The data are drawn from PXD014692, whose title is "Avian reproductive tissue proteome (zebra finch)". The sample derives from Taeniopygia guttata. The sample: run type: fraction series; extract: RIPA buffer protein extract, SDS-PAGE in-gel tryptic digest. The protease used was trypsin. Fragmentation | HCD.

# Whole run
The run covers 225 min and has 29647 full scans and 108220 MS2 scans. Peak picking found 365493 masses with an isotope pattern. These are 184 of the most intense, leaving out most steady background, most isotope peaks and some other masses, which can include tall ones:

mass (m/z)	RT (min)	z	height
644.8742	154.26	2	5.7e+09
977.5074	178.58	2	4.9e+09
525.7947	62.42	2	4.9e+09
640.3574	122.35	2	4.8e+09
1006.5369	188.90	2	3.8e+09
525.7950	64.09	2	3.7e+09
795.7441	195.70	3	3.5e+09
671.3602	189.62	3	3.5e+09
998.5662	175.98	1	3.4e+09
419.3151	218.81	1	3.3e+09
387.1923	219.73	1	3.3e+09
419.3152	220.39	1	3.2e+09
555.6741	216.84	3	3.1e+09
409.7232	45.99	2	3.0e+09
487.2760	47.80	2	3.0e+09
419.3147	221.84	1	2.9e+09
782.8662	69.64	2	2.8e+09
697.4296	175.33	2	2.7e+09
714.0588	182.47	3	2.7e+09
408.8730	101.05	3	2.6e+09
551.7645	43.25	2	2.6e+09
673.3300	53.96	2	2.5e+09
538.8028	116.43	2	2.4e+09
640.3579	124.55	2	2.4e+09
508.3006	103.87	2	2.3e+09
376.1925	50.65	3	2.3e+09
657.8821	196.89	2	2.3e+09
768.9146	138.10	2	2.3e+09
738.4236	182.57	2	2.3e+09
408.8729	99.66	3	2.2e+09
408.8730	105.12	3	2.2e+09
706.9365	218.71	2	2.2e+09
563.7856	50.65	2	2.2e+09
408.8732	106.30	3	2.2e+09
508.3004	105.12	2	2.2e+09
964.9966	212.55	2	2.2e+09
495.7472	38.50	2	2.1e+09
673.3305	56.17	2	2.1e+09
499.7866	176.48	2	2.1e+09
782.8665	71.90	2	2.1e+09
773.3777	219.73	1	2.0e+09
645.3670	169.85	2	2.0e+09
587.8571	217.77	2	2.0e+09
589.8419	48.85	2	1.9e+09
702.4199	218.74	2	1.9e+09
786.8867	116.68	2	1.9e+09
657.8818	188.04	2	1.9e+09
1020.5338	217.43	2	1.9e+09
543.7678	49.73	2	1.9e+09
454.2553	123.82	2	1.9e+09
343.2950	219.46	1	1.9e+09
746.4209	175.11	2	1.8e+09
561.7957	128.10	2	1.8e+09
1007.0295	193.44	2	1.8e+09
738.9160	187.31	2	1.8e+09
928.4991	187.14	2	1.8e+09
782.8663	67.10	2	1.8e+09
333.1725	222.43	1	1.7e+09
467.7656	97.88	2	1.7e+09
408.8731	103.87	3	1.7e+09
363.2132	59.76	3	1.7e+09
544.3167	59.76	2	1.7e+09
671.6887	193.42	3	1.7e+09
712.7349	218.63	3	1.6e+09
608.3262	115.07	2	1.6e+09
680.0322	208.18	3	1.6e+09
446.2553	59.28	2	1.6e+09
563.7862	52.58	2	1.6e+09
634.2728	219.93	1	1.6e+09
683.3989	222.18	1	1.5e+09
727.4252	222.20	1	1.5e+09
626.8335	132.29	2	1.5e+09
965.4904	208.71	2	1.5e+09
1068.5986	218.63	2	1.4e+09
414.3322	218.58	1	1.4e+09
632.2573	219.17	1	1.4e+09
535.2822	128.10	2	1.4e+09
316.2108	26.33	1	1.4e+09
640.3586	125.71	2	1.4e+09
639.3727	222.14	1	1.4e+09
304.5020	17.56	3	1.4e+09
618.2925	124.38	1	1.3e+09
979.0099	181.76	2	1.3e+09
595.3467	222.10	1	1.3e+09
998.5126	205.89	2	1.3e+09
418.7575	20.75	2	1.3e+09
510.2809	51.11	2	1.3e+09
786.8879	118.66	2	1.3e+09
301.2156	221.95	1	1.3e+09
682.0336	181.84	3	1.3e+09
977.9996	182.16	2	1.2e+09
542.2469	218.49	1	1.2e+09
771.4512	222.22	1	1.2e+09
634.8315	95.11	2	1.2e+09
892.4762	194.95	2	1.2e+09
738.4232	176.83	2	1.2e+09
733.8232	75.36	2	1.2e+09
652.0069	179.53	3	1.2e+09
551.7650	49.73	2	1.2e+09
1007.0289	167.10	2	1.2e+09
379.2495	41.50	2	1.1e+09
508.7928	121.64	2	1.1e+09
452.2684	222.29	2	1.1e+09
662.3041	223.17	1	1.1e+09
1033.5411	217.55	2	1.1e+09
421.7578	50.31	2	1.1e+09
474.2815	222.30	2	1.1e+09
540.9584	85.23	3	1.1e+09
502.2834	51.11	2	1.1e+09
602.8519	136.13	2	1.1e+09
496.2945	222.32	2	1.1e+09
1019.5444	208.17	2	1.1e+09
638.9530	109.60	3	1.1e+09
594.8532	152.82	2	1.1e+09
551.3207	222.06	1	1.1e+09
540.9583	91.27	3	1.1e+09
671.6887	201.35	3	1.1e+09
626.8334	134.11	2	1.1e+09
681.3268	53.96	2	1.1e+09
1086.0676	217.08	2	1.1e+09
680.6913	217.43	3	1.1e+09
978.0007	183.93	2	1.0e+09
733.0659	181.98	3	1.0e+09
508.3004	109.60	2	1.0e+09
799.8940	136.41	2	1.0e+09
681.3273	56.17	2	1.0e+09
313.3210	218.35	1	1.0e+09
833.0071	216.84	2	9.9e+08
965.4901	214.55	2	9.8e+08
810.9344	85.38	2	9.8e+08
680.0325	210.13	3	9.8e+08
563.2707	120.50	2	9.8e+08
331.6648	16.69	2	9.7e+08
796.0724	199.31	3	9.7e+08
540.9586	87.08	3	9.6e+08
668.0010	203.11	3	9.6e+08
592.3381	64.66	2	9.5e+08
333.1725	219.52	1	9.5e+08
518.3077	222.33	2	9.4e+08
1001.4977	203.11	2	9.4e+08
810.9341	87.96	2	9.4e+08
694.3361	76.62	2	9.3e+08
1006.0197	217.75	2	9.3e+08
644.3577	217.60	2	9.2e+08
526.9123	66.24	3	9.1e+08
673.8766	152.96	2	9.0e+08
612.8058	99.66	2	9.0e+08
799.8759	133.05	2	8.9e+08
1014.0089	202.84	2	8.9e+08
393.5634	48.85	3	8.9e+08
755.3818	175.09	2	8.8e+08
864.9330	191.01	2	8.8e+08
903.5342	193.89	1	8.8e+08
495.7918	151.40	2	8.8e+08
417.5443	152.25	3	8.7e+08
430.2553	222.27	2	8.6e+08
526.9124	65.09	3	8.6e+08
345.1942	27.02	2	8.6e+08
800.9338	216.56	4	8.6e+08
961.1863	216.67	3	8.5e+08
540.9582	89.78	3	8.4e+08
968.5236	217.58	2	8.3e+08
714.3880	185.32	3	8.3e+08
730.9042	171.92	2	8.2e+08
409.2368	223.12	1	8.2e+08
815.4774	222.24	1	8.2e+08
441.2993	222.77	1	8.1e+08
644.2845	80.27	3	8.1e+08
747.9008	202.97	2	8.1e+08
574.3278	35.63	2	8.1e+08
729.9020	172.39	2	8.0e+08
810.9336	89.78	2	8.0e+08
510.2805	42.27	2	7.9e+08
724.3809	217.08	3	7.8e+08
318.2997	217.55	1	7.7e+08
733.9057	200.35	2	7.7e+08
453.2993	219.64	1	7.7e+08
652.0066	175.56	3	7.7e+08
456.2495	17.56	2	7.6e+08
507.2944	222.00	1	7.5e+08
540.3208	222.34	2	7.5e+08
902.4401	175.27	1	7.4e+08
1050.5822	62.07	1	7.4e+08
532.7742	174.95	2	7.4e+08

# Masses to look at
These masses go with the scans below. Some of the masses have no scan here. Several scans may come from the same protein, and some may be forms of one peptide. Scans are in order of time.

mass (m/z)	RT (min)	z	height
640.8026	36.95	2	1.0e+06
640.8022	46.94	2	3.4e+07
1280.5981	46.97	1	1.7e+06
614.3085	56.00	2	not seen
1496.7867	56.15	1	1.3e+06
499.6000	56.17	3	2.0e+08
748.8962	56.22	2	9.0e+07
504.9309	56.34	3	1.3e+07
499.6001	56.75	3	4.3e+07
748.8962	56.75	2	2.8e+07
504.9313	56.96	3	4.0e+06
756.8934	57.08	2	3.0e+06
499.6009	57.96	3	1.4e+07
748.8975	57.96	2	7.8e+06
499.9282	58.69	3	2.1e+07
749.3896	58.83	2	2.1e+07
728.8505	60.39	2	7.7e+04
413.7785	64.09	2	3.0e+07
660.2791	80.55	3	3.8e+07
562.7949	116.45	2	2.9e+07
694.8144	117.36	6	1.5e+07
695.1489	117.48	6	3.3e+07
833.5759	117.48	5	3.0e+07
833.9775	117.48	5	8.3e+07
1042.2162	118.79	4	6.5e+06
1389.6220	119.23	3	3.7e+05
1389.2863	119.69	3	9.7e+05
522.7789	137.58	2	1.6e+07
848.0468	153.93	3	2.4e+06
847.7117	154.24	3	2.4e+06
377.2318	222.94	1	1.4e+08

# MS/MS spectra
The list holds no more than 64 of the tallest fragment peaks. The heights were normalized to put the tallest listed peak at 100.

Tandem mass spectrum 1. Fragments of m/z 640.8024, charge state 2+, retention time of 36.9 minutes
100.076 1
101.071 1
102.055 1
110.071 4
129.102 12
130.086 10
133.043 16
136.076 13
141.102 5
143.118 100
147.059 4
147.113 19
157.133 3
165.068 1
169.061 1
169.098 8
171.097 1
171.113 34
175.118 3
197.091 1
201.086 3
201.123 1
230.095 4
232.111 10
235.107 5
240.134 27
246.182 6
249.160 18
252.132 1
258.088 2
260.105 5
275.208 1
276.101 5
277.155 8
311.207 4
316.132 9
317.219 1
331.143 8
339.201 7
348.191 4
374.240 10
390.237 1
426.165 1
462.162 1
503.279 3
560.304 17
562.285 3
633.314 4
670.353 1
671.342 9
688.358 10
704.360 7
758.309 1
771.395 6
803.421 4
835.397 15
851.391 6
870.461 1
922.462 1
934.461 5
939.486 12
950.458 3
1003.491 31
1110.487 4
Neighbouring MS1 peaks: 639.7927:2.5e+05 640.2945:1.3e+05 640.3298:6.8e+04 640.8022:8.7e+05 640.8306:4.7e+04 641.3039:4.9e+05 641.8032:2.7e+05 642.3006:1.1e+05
Peak annotations: 101.071 = Imm-Q, 102.055 = Imm-E, 129.102 = y1-18, 130.086 = y1-17, 133.043 = Imm-C(cam), 143.118 = a2, 147.113 = y1, 171.113 = b2, 232.111 = internal-VC[Carbamidomethyl]-28, 246.182 = y2, 260.105 = internal-VC[Carbamidomethyl], 317.219 = y3, 331.143 = b3, 374.240 = y4, 503.279 = y5, 560.304 = y6, 670.353 = y7-18, 671.342 = y7-17, 688.358 = y7, 851.391 = y8, 950.458 = y9, 1110.487 = y10
Likeliest peptide: AVC[Carbamidomethyl]VM[Dioxidation]QGEGAVK
Match confidence: good, 90%
From: Superoxide dismutase [Cu-Zn] (SOD1, H0ZTB6)

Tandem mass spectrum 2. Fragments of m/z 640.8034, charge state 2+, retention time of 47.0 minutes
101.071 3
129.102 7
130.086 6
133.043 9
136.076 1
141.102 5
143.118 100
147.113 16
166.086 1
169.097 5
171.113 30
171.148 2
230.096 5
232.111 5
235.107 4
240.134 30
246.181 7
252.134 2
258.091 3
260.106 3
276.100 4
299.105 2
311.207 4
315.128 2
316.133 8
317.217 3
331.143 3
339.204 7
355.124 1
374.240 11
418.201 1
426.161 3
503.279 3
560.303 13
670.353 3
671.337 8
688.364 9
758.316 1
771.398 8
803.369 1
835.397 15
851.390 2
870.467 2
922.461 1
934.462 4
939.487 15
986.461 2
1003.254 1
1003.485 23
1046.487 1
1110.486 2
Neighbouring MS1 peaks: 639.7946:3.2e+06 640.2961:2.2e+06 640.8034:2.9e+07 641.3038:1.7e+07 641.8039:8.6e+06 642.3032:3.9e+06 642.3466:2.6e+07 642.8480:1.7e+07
The same precursor as scan 1, but 10 min later. The peaks in common include scan 1's y2, y3, y4, y5, y6, y7, y8 and y10.
Peak annotations: 101.071 = Imm-Q, 129.102 = y1-18, 130.086 = y1-17, 133.043 = Imm-C(cam), 143.118 = a2, 147.113 = y1, 171.113 = b2, 232.111 = internal-VC[Carbamidomethyl]-28, 246.181 = y2, 260.106 = internal-VC[Carbamidomethyl], 315.128 = internal-QGE, 317.217 = y3, 331.143 = b3, 374.240 = y4, 503.279 = y5, 560.303 = y6, 670.353 = y7-18, 671.337 = y7-17, 688.364 = y7, 851.390 = y8, 1110.486 = y10
Likeliest peptide: AVC[Carbamidomethyl]VM[Dioxidation]QGEGAVK
Match confidence: good, 90%
From: Superoxide dismutase [Cu-Zn] (SOD1, H0ZTB6)

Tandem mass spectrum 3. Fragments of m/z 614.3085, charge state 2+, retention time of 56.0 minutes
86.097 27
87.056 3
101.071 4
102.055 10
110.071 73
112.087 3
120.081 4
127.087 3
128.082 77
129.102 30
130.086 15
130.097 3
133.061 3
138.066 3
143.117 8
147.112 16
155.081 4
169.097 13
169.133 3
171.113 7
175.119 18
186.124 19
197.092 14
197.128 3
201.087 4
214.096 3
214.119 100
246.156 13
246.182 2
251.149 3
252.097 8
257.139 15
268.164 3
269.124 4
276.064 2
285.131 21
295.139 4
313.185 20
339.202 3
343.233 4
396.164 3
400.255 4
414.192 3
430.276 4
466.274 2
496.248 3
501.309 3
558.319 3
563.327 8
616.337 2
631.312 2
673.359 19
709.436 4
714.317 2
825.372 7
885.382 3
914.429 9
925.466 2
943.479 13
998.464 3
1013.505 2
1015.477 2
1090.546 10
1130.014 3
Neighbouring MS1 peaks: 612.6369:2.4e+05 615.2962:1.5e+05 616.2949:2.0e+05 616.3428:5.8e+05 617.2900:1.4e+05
Peak annotations: 101.071 = Imm-Q, 102.055 = Imm-E, 110.071 = Imm-H, 120.081 = Imm-F, 129.102 = y1-18, 130.086 = y1-17, 147.112 = y1, 246.182 = y2, 257.139 = a2, 285.131 = b2, 343.233 = y3, 396.164 = b3-18, 400.255 = y4, 501.309 = y5, 558.319 = y6, 885.382 = b8, 925.466 = y9-18, 943.479 = y9, 1090.546 = y10
Likeliest peptide: HFEQQGTGPVK
Match confidence: firm, 99%
From: Superoxide dismutase [Cu-Zn] (SOD1, H0ZTB6)

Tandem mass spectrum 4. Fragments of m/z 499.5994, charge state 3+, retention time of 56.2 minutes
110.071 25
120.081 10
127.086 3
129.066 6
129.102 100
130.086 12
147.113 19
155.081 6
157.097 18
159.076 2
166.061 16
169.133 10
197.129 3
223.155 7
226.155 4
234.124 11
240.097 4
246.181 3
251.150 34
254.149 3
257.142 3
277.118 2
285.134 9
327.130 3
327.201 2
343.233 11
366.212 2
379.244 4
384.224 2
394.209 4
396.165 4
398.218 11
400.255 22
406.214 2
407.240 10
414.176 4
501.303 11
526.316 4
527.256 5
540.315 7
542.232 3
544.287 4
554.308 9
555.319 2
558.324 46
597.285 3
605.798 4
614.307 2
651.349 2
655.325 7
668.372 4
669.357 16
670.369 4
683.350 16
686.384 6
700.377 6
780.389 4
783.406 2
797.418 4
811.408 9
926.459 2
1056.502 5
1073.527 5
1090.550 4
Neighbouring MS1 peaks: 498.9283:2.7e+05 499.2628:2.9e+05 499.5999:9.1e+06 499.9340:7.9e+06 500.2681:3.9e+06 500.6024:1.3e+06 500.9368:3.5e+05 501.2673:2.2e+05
Compared with scan 3, the neutral mass is about 269.17 Da heavier. Recurring here: scan 3's y1, y2, y3, y4, y5, y6 and y10. Moved by the same mass: that scan's b2 to 554.308 (b5 here).
Peak annotations: 110.071 = Imm-H, 120.081 = Imm-F, 127.086 = internal-GP-28, 129.102 = a2, 130.086 = y1-17, 147.113 = y1, 155.081 = internal-GP, 157.097 = b2, 159.076 = internal-GT, 169.133 = internal-PV-28, 197.129 = internal-PV, 223.155 = internal-IH-28, 246.181 = y2, 251.150 = internal-IH, 254.149 = internal-GPV, 257.142 = internal-HF-28, 277.118 = internal-FE, 285.134 = internal-HF, 343.233 = y3, 379.244 = a4, 396.165 = internal-HFE-18, 398.218 = internal-IHF, 400.255 = y4, 407.240 = b4, 414.176 = internal-HFE, 501.303 = y5, 526.316 = a5, 540.315 = y6-18, 542.232 = internal-HFEQ, 554.308 = b5, 558.324 = y6, 605.798 = y11-17^2, 614.307 = y11^2, 668.372 = y7-18, 669.357 = y7-17, 683.350 = b6, 686.384 = y7, 797.418 = y8-17, 811.408 = b7, 926.459 = y9-17, 1073.527 = y10-17, 1090.550 = y10
Likeliest peptide: GVIHFEQQGTGPVK
Match confidence: firm, 99%
From: Superoxide dismutase [Cu-Zn] (SOD1, H0ZTB6)

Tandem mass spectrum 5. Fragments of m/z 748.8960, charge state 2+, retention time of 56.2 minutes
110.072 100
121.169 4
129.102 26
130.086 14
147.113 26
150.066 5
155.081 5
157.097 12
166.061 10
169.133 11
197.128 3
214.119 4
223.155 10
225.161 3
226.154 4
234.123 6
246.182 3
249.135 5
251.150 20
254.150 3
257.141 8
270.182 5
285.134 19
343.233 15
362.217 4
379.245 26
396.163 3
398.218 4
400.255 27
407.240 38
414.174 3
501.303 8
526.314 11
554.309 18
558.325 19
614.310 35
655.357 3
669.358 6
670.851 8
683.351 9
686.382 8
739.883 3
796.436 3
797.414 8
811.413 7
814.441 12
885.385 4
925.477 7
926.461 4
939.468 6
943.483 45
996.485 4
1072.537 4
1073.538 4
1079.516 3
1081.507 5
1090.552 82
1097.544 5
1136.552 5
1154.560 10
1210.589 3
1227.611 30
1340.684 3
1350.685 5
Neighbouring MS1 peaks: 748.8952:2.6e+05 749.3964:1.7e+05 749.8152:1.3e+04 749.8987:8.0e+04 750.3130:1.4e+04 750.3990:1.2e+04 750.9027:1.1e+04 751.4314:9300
Same neutral mass as scan 4, in a different charge state and at about the same time. Shared peaks include scan 4's y2, y3, y4, y5, y6, y7, y10 and y11^2.
Peak annotations: 110.072 = Imm-H, 129.102 = a2, 130.086 = y1-17, 147.113 = y1, 155.081 = internal-GP, 157.097 = b2, 169.133 = internal-PV-28, 197.128 = internal-PV, 223.155 = internal-IH-28, 246.182 = y2, 251.150 = internal-IH, 254.150 = internal-GPV, 257.141 = internal-HF-28, 270.182 = b3, 285.134 = internal-HF, 343.233 = y3, 379.245 = a4, 396.163 = internal-HFE-18, 398.218 = internal-IHF, 400.255 = y4, 407.240 = b4, 414.174 = internal-HFE, 501.303 = y5, 526.314 = a5, 554.309 = b5, 558.325 = y6, 614.310 = y11^2, 655.357 = a6, 669.358 = y7-17, 670.851 = y12^2, 683.351 = b6, 686.382 = y7, 796.436 = y8-18, 797.414 = y8-17, 811.413 = b7, 814.441 = y8, 925.477 = y9-18, 926.461 = y9-17, 939.468 = b8, 943.483 = y9, 996.485 = b9, 1072.537 = y10-18, 1073.538 = y10-18+i, 1090.552 = y10, 1097.544 = b10, 1136.552 = b11-18, 1154.560 = b11, 1210.589 = y11-17, 1227.611 = y11, 1340.684 = y12, 1350.685 = b13
Likeliest peptide: GVIHFEQQGTGPVK
Match confidence: firm, 99%
From: Superoxide dismutase [Cu-Zn] (SOD1, H0ZTB6)

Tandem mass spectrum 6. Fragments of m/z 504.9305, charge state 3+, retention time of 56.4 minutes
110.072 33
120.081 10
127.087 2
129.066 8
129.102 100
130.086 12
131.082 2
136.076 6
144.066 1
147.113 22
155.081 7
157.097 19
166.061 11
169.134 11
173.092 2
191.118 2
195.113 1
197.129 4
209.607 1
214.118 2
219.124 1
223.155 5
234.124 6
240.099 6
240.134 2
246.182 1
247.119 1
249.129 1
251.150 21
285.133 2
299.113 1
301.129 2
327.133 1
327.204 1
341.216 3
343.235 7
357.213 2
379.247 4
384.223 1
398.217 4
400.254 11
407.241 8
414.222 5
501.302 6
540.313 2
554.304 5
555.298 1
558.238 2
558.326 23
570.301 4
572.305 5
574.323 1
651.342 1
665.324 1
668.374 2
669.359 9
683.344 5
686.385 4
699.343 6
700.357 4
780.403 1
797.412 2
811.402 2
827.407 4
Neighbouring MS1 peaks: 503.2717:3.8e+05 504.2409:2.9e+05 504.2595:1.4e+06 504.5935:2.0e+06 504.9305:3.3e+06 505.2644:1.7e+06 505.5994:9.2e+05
Peak annotations: 110.072 = Imm-H, 120.081 = Imm-F, 127.087 = internal-GP-28, 129.102 = a2, 130.086 = y1-17, 147.113 = y1, 155.081 = internal-GP, 157.097 = b2, 169.134 = internal-PV-28, 197.129 = internal-PV, 246.182 = y2, 301.129 = internal-H[Oxidation]F, 343.235 = y3, 400.254 = y4, 501.302 = y5, 540.313 = y6-18, 558.326 = y6, 570.301 = b5, 668.374 = y7-18, 669.359 = y7-17, 686.385 = y7, 699.343 = b6, 797.412 = y8-17, 827.407 = b7
Likeliest peptide: GVIH[Oxidation]FEQQGTGPVK
Match confidence: tentative, 40%
From: Superoxide dismutase [Cu-Zn] (SOD1, H0ZTB6), if the peptide is right

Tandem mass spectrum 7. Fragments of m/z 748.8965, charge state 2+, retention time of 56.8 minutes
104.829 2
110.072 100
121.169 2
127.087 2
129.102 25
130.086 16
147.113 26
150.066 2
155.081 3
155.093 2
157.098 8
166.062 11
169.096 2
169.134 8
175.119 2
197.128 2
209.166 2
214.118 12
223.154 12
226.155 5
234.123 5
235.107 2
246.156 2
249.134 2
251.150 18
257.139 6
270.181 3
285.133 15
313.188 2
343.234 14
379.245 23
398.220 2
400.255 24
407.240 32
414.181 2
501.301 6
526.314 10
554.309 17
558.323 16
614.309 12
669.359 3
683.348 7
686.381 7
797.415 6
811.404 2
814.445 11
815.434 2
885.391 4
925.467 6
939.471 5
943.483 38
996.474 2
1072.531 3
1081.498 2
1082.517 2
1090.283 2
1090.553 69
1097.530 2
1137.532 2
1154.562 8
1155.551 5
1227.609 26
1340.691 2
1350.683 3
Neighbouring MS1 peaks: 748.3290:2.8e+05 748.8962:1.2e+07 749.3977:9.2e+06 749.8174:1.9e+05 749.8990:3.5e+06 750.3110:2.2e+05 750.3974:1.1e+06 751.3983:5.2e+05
Same precursor as scan 5. Shared peaks include scan 5's y6, y7, y8, y9, y10, y11, y11^2 and y12.
Peak annotations: 110.072 = Imm-H, 127.087 = internal-GP-28, 129.102 = a2, 130.086 = y1-17, 147.113 = y1, 155.081 = internal-GP, 157.098 = b2, 169.134 = internal-PV-28, 197.128 = internal-PV, 223.154 = internal-IH-28, 251.150 = internal-IH, 257.139 = internal-HF-28, 270.181 = b3, 285.133 = internal-HF, 343.234 = y3, 379.245 = a4, 398.220 = internal-IHF, 400.255 = y4, 407.240 = b4, 501.301 = y5, 526.314 = a5, 554.309 = b5, 558.323 = y6, 614.309 = y11^2, 669.359 = y7-17, 683.348 = b6, 686.381 = y7, 797.415 = y8-17, 811.404 = b7, 814.445 = y8, 925.467 = y9-18, 939.471 = b8, 943.483 = y9, 1072.531 = y10-18, 1090.553 = y10, 1097.530 = b10, 1137.532 = b11-17, 1154.562 = b11, 1227.609 = y11, 1340.691 = y12, 1350.683 = b13
Likeliest peptide: GVIHFEQQGTGPVK
Match confidence: firm, 99%
From: Superoxide dismutase [Cu-Zn] (SOD1, H0ZTB6)

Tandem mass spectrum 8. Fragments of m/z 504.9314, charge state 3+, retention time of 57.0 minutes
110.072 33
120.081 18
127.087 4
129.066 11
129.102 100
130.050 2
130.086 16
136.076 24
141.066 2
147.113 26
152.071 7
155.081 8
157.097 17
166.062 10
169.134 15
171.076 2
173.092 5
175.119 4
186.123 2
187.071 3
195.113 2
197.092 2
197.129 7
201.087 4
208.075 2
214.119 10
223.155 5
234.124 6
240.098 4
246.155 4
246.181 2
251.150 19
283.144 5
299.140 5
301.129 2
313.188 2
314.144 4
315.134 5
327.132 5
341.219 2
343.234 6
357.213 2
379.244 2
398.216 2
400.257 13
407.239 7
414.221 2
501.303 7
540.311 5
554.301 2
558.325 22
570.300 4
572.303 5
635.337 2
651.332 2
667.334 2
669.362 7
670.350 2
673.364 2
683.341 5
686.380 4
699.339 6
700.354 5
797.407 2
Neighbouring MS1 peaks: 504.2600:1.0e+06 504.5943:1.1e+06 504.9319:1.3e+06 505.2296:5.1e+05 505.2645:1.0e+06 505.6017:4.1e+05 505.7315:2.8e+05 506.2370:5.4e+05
Compared with scan 7, the neutral mass is about 15.99 Da heavier. Shared peaks include scan 7's b2, y1, y3, y4, y5, y6 and y7. Shifted by that mass: scan 7's b5 to 570.300, b6 to 699.339.
Peak annotations: 110.072 = Imm-H, 120.081 = Imm-F, 127.087 = internal-GP-28, 129.102 = a2, 130.086 = y1-17, 147.113 = y1, 155.081 = internal-GP, 157.097 = b2, 169.134 = internal-PV-28, 197.129 = internal-PV, 246.181 = y2, 301.129 = internal-H[Oxidation]F, 314.144 = internal-QQG, 343.234 = y3, 400.257 = y4, 501.303 = y5, 540.311 = y6-18, 558.325 = y6, 570.300 = b5, 669.362 = y7-17, 686.380 = y7, 699.339 = b6, 797.407 = y8-17
Likeliest peptide: GVIH[Oxidation]FEQQGTGPVK
Match confidence: tentative, 50%
From: Superoxide dismutase [Cu-Zn] (SOD1, H0ZTB6), if the peptide is right

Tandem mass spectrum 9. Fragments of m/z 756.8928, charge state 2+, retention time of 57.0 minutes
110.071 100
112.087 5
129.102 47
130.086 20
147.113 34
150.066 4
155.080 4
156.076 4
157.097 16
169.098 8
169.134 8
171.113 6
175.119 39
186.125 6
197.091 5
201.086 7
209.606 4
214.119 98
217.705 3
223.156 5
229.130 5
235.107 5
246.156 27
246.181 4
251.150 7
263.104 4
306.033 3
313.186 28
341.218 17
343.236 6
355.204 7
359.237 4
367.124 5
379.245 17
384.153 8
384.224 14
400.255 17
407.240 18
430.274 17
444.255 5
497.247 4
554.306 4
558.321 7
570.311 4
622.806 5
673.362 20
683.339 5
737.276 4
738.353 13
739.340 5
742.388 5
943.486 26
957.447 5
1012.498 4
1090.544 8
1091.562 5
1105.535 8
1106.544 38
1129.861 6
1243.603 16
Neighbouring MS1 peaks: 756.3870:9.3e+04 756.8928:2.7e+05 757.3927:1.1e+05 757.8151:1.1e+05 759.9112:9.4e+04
Peak annotations: none
Likeliest peptide: no confident match

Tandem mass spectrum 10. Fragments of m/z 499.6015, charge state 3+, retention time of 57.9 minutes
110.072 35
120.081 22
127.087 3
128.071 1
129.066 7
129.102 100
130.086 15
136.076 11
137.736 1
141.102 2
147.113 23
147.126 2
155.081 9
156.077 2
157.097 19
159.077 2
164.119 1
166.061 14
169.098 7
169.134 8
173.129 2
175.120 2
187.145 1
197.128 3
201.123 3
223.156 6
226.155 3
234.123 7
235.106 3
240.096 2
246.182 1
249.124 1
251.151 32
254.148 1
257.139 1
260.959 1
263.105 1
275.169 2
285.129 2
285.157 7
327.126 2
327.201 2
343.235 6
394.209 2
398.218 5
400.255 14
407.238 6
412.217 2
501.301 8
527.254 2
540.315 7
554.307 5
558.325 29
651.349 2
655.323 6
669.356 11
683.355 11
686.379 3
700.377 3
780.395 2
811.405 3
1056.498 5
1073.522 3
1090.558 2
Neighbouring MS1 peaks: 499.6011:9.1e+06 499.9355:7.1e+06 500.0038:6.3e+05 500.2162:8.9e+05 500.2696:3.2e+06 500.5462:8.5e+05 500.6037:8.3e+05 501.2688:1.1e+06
Same neutral mass as scan 7, in a different charge state. Shared peaks include scan 7's b7, y1, y3, y4, y5, y6, y7 and y10.
Peak annotations: 110.072 = Imm-H, 120.081 = Imm-F, 127.087 = internal-GP-28, 129.102 = a2, 130.086 = y1-17, 147.113 = y1, 155.081 = internal-GP, 157.097 = b2, 159.077 = internal-GT, 169.134 = internal-PV-28, 197.128 = internal-PV, 246.182 = y2, 251.151 = y5^2, 254.148 = internal-GPV, 343.235 = y3, 398.218 = internal-IHF, 400.255 = y4, 407.238 = b4, 501.301 = y5, 540.315 = y6-18, 554.307 = b5, 558.325 = y6, 669.356 = y7-17, 683.355 = b6, 686.379 = y7, 811.405 = b7, 1073.522 = y10-17, 1090.558 = y10
Likeliest peptide: GVIHFEQQGTGPVK
Match confidence: firm, 99%
From: Superoxide dismutase [Cu-Zn] (SOD1, H0ZTB6)

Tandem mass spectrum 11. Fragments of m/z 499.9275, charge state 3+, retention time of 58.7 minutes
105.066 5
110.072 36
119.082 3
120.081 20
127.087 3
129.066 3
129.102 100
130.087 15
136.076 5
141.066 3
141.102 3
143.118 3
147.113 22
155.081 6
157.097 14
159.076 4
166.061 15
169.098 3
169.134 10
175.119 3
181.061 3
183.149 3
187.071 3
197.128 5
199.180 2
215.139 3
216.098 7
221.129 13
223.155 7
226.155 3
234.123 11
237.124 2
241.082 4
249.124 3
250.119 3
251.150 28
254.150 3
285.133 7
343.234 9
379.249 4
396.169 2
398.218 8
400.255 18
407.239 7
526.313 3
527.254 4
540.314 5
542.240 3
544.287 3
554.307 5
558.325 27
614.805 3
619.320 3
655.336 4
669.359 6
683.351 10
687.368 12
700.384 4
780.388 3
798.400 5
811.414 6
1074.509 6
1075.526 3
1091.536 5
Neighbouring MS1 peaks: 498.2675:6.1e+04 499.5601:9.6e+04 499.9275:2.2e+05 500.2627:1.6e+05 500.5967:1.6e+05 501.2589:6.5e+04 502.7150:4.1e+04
Against scan 10, the neutral mass is about 0.98 Da heavier. Shared peaks include scan 10's b4, b5, b6, b7, y1, y3, y4 and y6. Shifted by that mass: that scan's y7 to 687.368, y10 to 1091.536.
Peak annotations: 110.072 = Imm-H, 120.081 = Imm-F, 127.087 = internal-GP-28, 129.102 = a2, 130.087 = y1-17, 141.066 = internal-GT-18, 147.113 = y1, 155.081 = internal-GP, 157.097 = b2, 159.076 = internal-GT, 169.134 = internal-PV-28, 187.071 = internal-Q[Deamidated]G, 197.128 = internal-PV, 216.098 = internal-GTG, 223.155 = internal-IH-28, 251.150 = internal-IH, 254.150 = internal-GPV, 285.133 = internal-HF, 343.234 = y3, 398.218 = internal-IHF, 400.255 = y4, 407.239 = b4, 526.313 = a5, 540.314 = y6-18, 542.240 = internal-HFEQ, 554.307 = b5, 558.325 = y6, 614.805 = y11^2, 669.359 = y7-18, 683.351 = b6, 687.368 = y7, 798.400 = y8-17, 811.414 = b7, 1074.509 = y10-17, 1091.536 = y10
Likeliest peptide: GVIHFEQQ[Deamidated]GTGPVK
Match confidence: firm, 99%
From: Superoxide dismutase [Cu-Zn] (SOD1, H0ZTB6)

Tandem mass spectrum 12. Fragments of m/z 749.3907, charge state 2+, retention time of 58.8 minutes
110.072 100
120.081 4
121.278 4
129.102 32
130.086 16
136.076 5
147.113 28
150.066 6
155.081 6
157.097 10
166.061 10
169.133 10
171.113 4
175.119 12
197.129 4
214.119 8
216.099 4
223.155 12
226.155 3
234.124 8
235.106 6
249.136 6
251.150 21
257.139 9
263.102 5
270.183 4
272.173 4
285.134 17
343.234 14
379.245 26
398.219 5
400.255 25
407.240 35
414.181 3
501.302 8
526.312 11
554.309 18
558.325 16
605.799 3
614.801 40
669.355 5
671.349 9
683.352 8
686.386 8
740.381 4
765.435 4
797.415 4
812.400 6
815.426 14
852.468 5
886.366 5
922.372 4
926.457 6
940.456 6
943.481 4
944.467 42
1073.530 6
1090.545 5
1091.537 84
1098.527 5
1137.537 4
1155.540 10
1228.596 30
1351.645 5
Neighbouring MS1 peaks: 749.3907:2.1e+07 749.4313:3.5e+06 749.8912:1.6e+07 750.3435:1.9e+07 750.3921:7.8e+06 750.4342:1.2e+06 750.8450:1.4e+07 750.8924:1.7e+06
Same neutral mass as scan 11, at another charge and at about the same time. A modification may sit on another residue here, which would move the fragments between the two sites. Shared peaks include that scan's b5, b6, y1, y3, y4, y6, y10 and y11^2.
Peak annotations: 110.072 = Imm-H, 120.081 = Imm-F, 129.102 = a2, 130.086 = y1-17, 147.113 = y1, 155.081 = internal-GP, 157.097 = b2, 169.133 = internal-PV-28, 197.129 = internal-PV, 216.099 = internal-GTG, 223.155 = internal-IH-28, 251.150 = internal-IH, 257.139 = internal-HF-28, 270.183 = b3, 285.134 = internal-HF, 343.234 = y3, 379.245 = a4, 398.219 = internal-IHF, 400.255 = y4, 407.240 = b4, 414.181 = internal-HFE, 501.302 = y5, 526.312 = a5, 554.309 = b5, 558.325 = y6, 605.799 = y11-18^2, 614.801 = y11^2, 669.355 = y7-17, 671.349 = y12^2, 683.352 = b6, 686.386 = y7, 740.381 = parent-18^2, 797.415 = y8-18, 812.400 = b7, 815.426 = y8, 926.457 = y9-18, 940.456 = b8, 944.467 = y9, 1073.530 = y10-18, 1091.537 = y10, 1098.527 = b10, 1137.537 = b11-18, 1155.540 = b11, 1228.596 = y11
Likeliest peptide: GVIHFEQ[Deamidated]QGTGPVK
Match confidence: firm, 99%
From: Superoxide dismutase [Cu-Zn] (SOD1, H0ZTB6)

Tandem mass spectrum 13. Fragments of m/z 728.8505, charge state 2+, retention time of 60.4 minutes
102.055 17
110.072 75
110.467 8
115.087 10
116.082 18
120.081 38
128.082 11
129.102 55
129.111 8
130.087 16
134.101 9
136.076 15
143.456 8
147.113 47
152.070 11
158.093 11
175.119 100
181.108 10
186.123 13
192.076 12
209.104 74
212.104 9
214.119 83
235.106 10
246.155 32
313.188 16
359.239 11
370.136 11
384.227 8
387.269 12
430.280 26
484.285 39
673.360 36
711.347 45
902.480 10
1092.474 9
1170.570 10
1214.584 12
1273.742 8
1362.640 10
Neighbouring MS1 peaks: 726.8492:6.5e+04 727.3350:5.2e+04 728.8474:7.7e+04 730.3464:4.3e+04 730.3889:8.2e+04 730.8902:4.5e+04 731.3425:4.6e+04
Peak annotations: none
Likeliest peptide: unknown

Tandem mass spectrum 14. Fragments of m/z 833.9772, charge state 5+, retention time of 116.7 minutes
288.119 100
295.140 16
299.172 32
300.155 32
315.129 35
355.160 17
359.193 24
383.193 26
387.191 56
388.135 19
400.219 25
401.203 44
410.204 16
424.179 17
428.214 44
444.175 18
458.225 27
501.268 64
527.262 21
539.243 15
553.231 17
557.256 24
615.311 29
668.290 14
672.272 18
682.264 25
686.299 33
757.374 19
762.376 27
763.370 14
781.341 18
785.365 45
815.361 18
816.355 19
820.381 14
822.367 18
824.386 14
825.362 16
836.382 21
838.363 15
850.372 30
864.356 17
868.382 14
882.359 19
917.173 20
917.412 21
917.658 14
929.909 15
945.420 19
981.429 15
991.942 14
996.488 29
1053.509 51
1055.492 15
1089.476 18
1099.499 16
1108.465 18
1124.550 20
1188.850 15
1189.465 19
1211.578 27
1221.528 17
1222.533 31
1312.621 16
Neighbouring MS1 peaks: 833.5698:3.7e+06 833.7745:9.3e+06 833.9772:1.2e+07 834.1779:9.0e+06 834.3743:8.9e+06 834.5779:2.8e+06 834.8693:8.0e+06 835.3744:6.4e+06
Peak annotations: 288.119 = internal-TGE, 300.155 = internal-GEI, 355.160 = internal-PEQ, 359.193 = a4, 387.191 = b4, 401.203 = internal-TGEI, 501.268 = y4, 527.262 = y9^2, 615.311 = y5, 762.376 = y6, 815.361 = y22^3, 822.367 = y15^2, 929.909 = y17^2, 996.488 = y8, 1053.509 = y9, 1089.476 = y20^2, 1124.550 = y10, 1211.578 = y11, 1222.533 = y22^2, 1312.621 = y12
Likeliest peptide: VTGEITGLADGEHGFHVHEFGDNTNGC[Carbamidomethyl]TSAGPHFNPEQK selected as M+2
Match confidence: good, 90%
From: Superoxide dismutase [Cu-Zn] (SOD1, H0ZTB6)

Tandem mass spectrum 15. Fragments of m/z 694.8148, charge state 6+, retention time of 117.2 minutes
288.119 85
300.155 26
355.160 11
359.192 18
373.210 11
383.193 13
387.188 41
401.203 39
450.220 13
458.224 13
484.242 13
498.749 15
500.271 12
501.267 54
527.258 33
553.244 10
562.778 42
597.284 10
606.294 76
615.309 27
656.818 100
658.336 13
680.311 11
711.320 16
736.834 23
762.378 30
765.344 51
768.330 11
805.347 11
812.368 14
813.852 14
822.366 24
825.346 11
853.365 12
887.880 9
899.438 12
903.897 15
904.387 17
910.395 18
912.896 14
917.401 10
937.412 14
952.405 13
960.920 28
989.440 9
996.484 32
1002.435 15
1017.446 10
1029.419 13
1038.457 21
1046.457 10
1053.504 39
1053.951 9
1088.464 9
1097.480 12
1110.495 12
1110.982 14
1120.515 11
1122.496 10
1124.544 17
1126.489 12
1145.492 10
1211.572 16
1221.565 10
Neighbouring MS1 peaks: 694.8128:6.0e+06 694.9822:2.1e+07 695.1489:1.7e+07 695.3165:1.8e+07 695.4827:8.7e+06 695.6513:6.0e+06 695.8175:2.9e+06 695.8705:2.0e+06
Peak annotations: 288.119 = internal-TGE, 300.155 = internal-GEI, 355.160 = internal-PEQ, 359.192 = a4, 387.188 = b4, 401.203 = internal-TGEI, 450.220 = y7^2, 484.242 = y4-17, 498.749 = y8^2, 500.271 = b5, 501.267 = y4, 527.258 = y9^2, 562.778 = y10^2, 597.284 = y11-18^2, 606.294 = y11^2, 615.309 = y5, 656.818 = y12^2, 658.336 = b7, 736.834 = y13^2, 762.378 = y6, 765.344 = y14^2, 813.852 = y15-17^2, 822.366 = y15^2, 899.438 = y7, 996.484 = y8, 1053.504 = y9, 1124.544 = y10, 1211.572 = y11
Likeliest peptide: VTGEITGLADGEHGFHVHEFGDNTNGC[Carbamidomethyl]TSAGPHFNPEQK
Match confidence: good, 90%
From: Superoxide dismutase [Cu-Zn] (SOD1, H0ZTB6)

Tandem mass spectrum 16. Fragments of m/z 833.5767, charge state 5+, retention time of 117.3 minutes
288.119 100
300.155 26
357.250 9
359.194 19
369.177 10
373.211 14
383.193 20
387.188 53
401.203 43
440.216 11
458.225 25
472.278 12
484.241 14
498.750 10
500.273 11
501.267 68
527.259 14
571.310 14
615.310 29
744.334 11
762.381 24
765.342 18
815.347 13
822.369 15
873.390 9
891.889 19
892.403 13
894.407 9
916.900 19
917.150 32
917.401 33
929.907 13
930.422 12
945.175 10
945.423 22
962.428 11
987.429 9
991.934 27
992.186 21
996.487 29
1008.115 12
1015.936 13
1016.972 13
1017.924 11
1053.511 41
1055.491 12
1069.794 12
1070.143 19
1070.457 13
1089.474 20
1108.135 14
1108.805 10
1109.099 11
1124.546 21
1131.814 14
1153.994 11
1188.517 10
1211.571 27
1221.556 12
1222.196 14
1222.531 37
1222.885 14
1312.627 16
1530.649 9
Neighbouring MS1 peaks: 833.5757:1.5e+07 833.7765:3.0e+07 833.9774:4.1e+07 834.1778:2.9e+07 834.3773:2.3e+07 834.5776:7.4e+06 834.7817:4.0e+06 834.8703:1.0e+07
The same neutral mass as scan 15, at another charge and at about the same time. The peaks in common include that scan's y8, y8^2, y9, y9^2, y10, y11, y14^2 and y15^2.
Peak annotations: 288.119 = internal-TGE, 300.155 = internal-GEI, 359.194 = a4, 369.177 = b4-18, 387.188 = b4, 401.203 = internal-TGEI, 472.278 = a5, 484.241 = y4-17, 498.750 = y8^2, 500.273 = b5, 501.267 = y4, 527.259 = y9^2, 615.310 = y5, 762.381 = y6, 765.342 = y14^2, 815.347 = y22^3, 822.369 = y15^2, 929.907 = y17^2, 987.429 = y18^2, 996.487 = y8, 1015.936 = y19^2, 1053.511 = y9, 1069.794 = y29^3, 1089.474 = y20^2, 1108.135 = y30^3, 1124.546 = y10, 1131.814 = y31^3, 1153.994 = y21^2, 1188.517 = y33^3, 1211.571 = y11, 1222.196 = y34^3, 1222.531 = y22^2, 1312.627 = y12
Likeliest peptide: VTGEITGLADGEHGFHVHEFGDNTNGC[Carbamidomethyl]TSAGPHFNPEQK
Match confidence: firm, 99%
From: Superoxide dismutase [Cu-Zn] (SOD1, H0ZTB6)

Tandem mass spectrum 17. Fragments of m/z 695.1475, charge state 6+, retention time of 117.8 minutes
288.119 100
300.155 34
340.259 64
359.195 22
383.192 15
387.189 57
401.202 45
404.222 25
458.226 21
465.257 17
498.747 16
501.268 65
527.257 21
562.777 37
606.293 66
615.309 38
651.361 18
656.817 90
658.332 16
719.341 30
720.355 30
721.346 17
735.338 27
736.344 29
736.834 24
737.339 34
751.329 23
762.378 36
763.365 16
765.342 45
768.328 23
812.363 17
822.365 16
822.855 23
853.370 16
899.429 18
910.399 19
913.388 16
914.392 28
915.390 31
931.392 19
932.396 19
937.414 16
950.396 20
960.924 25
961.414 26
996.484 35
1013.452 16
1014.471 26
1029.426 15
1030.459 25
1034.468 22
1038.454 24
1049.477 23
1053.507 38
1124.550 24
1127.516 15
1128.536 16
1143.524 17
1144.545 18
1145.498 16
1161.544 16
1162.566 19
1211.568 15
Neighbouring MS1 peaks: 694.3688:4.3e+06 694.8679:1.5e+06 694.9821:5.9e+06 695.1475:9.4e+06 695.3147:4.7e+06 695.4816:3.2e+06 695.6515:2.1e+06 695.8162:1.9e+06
Peak annotations: 288.119 = internal-TGE, 300.155 = internal-GEI, 359.195 = a4, 387.189 = b4, 401.202 = internal-TGEI, 498.747 = y8^2, 501.268 = y4, 527.257 = y9^2, 562.777 = y10^2, 606.293 = y11^2, 615.309 = y5, 656.817 = y12^2, 658.332 = b7, 736.834 = y13^2, 737.339 = y13^2+i, 762.378 = y6, 765.342 = y14^2, 822.855 = y15^2, 899.429 = y7, 996.484 = y8, 1053.507 = y9, 1124.550 = y10, 1211.568 = y11
Likeliest peptide: VTGEITGLADGEHGFHVHEFGDNTN[Deamidated]GC[Carbamidomethyl]TSAGPHFNPEQK selected as M+1
Match confidence: fair, 65%
Runners-up: VTGEITGLADGEHGFHVHEFGDNTNGC[Carbamidomethyl]TSAGPHFNPEQK selected as M+2 (speculative, 15%); VTGEITGLADGEHGFHVHEFGDN[Deamidated]TNGC[Carbamidomethyl]TSAGPHFNPEQK selected as M+1 (speculative, 10%)
A deamidated peptide is hard to tell from a heavier isotope of the unmodified one.
From: Superoxide dismutase [Cu-Zn] (SOD1, H0ZTB6)

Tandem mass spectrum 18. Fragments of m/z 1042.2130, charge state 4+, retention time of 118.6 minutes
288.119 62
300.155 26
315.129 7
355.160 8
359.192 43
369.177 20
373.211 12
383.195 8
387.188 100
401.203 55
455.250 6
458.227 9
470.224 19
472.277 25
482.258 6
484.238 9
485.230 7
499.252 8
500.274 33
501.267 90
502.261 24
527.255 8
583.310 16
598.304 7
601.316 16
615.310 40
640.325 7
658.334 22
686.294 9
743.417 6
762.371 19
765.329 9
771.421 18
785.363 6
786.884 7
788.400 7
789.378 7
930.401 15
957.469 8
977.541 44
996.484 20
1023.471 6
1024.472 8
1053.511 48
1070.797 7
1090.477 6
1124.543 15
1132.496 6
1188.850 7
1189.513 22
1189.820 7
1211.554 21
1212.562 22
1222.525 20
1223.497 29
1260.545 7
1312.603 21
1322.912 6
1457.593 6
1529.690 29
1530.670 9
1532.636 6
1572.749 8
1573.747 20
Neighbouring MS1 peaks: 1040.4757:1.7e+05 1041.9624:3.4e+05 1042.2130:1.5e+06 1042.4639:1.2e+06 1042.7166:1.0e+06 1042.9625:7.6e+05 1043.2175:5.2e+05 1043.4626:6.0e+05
Peak annotations: 288.119 = internal-TGE, 300.155 = internal-GEI, 355.160 = internal-PEQ, 359.192 = a4, 369.177 = b4-18, 387.188 = b4, 401.203 = internal-TGEI, 472.277 = a5, 482.258 = b5-18, 484.238 = y4-17, 500.274 = b5, 501.267 = y4, 527.255 = y9^2, 583.310 = b6-18, 601.316 = b6, 615.310 = y5, 640.325 = b7-18, 658.334 = b7, 762.371 = y6, 765.329 = y14^2, 771.421 = b8, 930.401 = y17^2, 996.484 = y8, 1053.511 = y9, 1124.543 = y10, 1188.850 = y33^3, 1222.525 = y34^3, 1312.603 = y12, 1529.690 = y14
Likeliest peptide: VTGEITGLADGEHGFHVHEFGDNTN[Deamidated]GC[Carbamidomethyl]TSAGPHFNPEQK selected as M+1
Match confidence: fair, 75%
Runners-up: VTGEITGLADGEHGFHVHEFGDN[Deamidated]TNGC[Carbamidomethyl]TSAGPHFNPEQK selected as M+1 (speculative, 10%)
From: Superoxide dismutase [Cu-Zn] (SOD1, H0ZTB6)

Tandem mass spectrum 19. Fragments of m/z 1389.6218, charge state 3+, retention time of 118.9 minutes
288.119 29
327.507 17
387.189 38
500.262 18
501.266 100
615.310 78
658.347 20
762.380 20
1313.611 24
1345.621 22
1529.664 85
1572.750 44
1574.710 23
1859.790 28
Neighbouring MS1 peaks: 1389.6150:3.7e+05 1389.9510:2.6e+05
Peak annotations: 288.119 = internal-TGE, 387.189 = b4, 500.262 = b5, 501.266 = y4, 615.310 = y5, 658.347 = b7, 762.380 = y6, 1529.664 = y14, 1859.790 = y17
Likeliest peptide: VTGEITGLADGEHGFHVHEFGDNTN[Deamidated]GC[Carbamidomethyl]TSAGPHFNPEQK selected as M+2
Match confidence: tentative, 50%
From: Superoxide dismutase [Cu-Zn] (SOD1, H0ZTB6), if the peptide is right

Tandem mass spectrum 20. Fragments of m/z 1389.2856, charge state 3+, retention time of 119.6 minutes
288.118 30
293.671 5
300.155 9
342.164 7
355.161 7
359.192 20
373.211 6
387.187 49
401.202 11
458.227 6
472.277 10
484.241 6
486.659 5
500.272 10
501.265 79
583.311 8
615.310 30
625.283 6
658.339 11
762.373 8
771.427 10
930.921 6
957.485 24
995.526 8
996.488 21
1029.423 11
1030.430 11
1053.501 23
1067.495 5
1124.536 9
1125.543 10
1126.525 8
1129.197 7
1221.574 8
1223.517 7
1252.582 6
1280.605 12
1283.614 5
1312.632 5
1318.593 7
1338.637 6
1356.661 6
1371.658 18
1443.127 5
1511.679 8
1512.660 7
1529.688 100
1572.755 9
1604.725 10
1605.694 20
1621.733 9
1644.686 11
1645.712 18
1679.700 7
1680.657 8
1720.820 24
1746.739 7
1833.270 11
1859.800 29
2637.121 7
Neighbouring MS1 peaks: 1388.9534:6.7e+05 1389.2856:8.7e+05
Peak annotations: 288.118 = internal-TGE, 300.155 = internal-GEI, 355.161 = internal-PEQ, 359.192 = a4, 387.187 = b4, 401.202 = internal-TGEI, 472.277 = a5, 484.241 = y4-17, 500.272 = b5, 501.265 = y4, 583.311 = b6-18, 615.310 = y5, 658.339 = b7, 762.373 = y6, 771.427 = b8, 957.485 = b10, 996.488 = y8, 1053.501 = y9, 1067.495 = b20^2, 1124.536 = y10, 1125.543 = b12-18, 1252.582 = b24-17^2, 1280.605 = b13, 1312.632 = y12, 1318.593 = b25^2, 1443.127 = y26^2, 1511.679 = y27^2, 1512.660 = y14-17, 1529.688 = y14, 1621.733 = b16, 1644.686 = y15, 1720.820 = b17, 1833.270 = y34^2, 1859.800 = y17
Likeliest peptide: VTGEITGLADGEHGFHVHEFGDNTN[Deamidated]GC[Carbamidomethyl]TSAGPHFNPEQK selected as M+1
Match confidence: good, 90%
From: Superoxide dismutase [Cu-Zn] (SOD1, H0ZTB6)

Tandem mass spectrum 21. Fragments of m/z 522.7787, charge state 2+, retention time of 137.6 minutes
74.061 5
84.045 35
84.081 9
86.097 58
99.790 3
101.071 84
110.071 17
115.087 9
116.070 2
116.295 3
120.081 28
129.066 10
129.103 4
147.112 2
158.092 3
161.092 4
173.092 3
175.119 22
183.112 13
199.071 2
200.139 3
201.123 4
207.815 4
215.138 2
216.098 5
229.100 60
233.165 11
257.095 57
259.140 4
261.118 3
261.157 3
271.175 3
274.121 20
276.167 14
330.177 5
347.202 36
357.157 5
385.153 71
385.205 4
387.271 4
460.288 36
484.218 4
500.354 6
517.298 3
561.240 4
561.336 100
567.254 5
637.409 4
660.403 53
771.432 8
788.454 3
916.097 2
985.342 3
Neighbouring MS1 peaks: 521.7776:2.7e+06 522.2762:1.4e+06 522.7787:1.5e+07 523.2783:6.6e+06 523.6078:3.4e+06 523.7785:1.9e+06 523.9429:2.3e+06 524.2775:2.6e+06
Peak annotations: none
Likeliest peptide: unassigned

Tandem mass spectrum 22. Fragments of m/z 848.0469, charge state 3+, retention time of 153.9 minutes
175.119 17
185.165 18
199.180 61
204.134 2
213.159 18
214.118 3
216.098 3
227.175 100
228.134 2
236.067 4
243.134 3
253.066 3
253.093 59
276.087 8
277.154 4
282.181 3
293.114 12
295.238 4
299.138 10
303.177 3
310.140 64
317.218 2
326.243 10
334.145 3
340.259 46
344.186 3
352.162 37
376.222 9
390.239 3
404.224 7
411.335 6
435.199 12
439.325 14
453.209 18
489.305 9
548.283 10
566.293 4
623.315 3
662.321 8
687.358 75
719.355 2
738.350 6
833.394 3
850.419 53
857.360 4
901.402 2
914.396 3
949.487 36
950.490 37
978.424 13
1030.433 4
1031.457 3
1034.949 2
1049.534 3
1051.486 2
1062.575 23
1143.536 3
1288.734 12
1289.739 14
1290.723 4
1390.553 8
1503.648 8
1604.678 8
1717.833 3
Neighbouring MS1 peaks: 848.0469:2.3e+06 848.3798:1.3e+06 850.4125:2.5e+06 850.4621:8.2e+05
Peak annotations: 253.093 = b2, 293.114 = y2-17, 310.140 = y2, 352.162 = b3, 435.199 = b4-18, 453.209 = b4, 548.283 = b5-18, 566.293 = b5, 623.315 = b6, 738.350 = b7, 857.360 = b15^2, 901.402 = b8, 978.424 = b17^2, 1143.536 = b10
Likeliest peptide: DHVTLGDYEIHDGM[Oxidation]NLELYYQ selected as M+1
Match confidence: good, 95%
From: Ubiquitin-like protein 5 (A0A674HTX7)

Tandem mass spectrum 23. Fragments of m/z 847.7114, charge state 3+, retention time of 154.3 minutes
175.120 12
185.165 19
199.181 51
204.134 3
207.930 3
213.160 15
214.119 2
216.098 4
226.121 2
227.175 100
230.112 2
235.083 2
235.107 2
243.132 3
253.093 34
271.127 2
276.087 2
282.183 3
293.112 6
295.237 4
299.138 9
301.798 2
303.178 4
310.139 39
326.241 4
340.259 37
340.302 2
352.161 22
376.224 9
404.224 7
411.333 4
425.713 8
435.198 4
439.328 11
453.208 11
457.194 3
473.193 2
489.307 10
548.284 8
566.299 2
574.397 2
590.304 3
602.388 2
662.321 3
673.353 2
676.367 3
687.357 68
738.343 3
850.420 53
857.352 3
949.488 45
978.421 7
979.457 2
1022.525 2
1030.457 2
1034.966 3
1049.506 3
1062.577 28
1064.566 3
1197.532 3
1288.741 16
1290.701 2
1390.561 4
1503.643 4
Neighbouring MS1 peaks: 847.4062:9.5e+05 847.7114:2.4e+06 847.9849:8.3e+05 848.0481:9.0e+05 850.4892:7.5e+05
Peak annotations: 235.083 = b2-18, 253.093 = b2, 293.112 = y2-17, 310.139 = y2, 352.161 = b3, 435.198 = b4-18, 453.208 = b4, 548.284 = b5-18, 566.299 = b5, 738.343 = b7, 857.352 = b15^2, 978.421 = b17^2, 1030.457 = b9, 1034.966 = b18^2
Likeliest peptide: DHVTLGDYEIHDGM[Oxidation]NLELYYQ
Match confidence: firm, 99%
From: Ubiquitin-like protein 5 (A0A674HTX7)

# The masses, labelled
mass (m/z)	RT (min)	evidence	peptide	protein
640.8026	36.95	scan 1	AVC[Carbamidomethyl]VM[Dioxidation]QGEGAVK	SOD1
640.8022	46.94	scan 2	AVC[Carbamidomethyl]VM[Dioxidation]QGEGAVK	SOD1
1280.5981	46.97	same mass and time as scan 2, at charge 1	AVC[Carbamidomethyl]VM[Dioxidation]QGEGAVK	SOD1
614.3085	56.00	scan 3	HFEQQGTGPVK	SOD1
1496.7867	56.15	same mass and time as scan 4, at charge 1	GVIHFEQQGTGPVK	SOD1
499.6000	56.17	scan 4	GVIHFEQQGTGPVK	SOD1
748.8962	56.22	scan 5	GVIHFEQQGTGPVK	SOD1
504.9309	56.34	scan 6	GVIH[Oxidation]FEQQGTGPVK (only a guess)	SOD1, if the peptide is right
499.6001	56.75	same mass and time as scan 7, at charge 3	GVIHFEQQGTGPVK	SOD1
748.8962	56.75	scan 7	GVIHFEQQGTGPVK	SOD1
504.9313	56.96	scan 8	GVIH[Oxidation]FEQQGTGPVK (uncertain)	SOD1, if the peptide is right
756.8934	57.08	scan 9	unlabelled	-
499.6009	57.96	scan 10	GVIHFEQQGTGPVK	SOD1
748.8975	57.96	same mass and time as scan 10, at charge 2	GVIHFEQQGTGPVK	SOD1
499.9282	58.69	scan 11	GVIHFEQQ[Deamidated]GTGPVK	SOD1
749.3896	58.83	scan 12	GVIHFEQ[Deamidated]QGTGPVK	SOD1
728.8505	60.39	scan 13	unlabelled	-
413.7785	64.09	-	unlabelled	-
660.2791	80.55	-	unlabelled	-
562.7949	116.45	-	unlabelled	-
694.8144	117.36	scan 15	VTGEITGLADGEHGFHVHEFGDNTNGC[Carbamidomethyl]TSAGPHFNPEQK	SOD1
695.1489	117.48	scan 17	VTGEITGLADGEHGFHVHEFGDNTN[Deamidated]GC[Carbamidomethyl]TSAGPHFNPEQK selected as M+1 (uncertain)	SOD1
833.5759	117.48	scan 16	VTGEITGLADGEHGFHVHEFGDNTNGC[Carbamidomethyl]TSAGPHFNPEQK	SOD1
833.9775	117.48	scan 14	VTGEITGLADGEHGFHVHEFGDNTNGC[Carbamidomethyl]TSAGPHFNPEQK selected as M+2	SOD1
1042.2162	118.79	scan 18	VTGEITGLADGEHGFHVHEFGDNTN[Deamidated]GC[Carbamidomethyl]TSAGPHFNPEQK selected as M+1 (uncertain)	SOD1
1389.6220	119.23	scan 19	VTGEITGLADGEHGFHVHEFGDNTN[Deamidated]GC[Carbamidomethyl]TSAGPHFNPEQK selected as M+2 (uncertain)	SOD1, if the peptide is right
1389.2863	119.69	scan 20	VTGEITGLADGEHGFHVHEFGDNTN[Deamidated]GC[Carbamidomethyl]TSAGPHFNPEQK selected as M+1	SOD1
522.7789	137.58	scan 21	unlabelled	-
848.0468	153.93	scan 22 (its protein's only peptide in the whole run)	DHVTLGDYEIHDGM[Oxidation]NLELYYQ selected as M+1	Ubiquitin-like protein 5 (A0A674HTX7) (rests on one peptide)
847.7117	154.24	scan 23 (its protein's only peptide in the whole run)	DHVTLGDYEIHDGM[Oxidation]NLELYYQ	Ubiquitin-like protein 5 (A0A674HTX7) (rests on one peptide)
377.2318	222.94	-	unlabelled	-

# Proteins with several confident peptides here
- Scans 1, 2, 3, 4, 5, 7, 10, 11, 12, 14, 15, 16, 17, 18 and 20: 4 peptides of Superoxide dismutase [Cu-Zn] (SOD1, H0ZTB6). These scans cover residues 25-89 of its 173 residues. Scans 6, 8 and 19 may belong here too.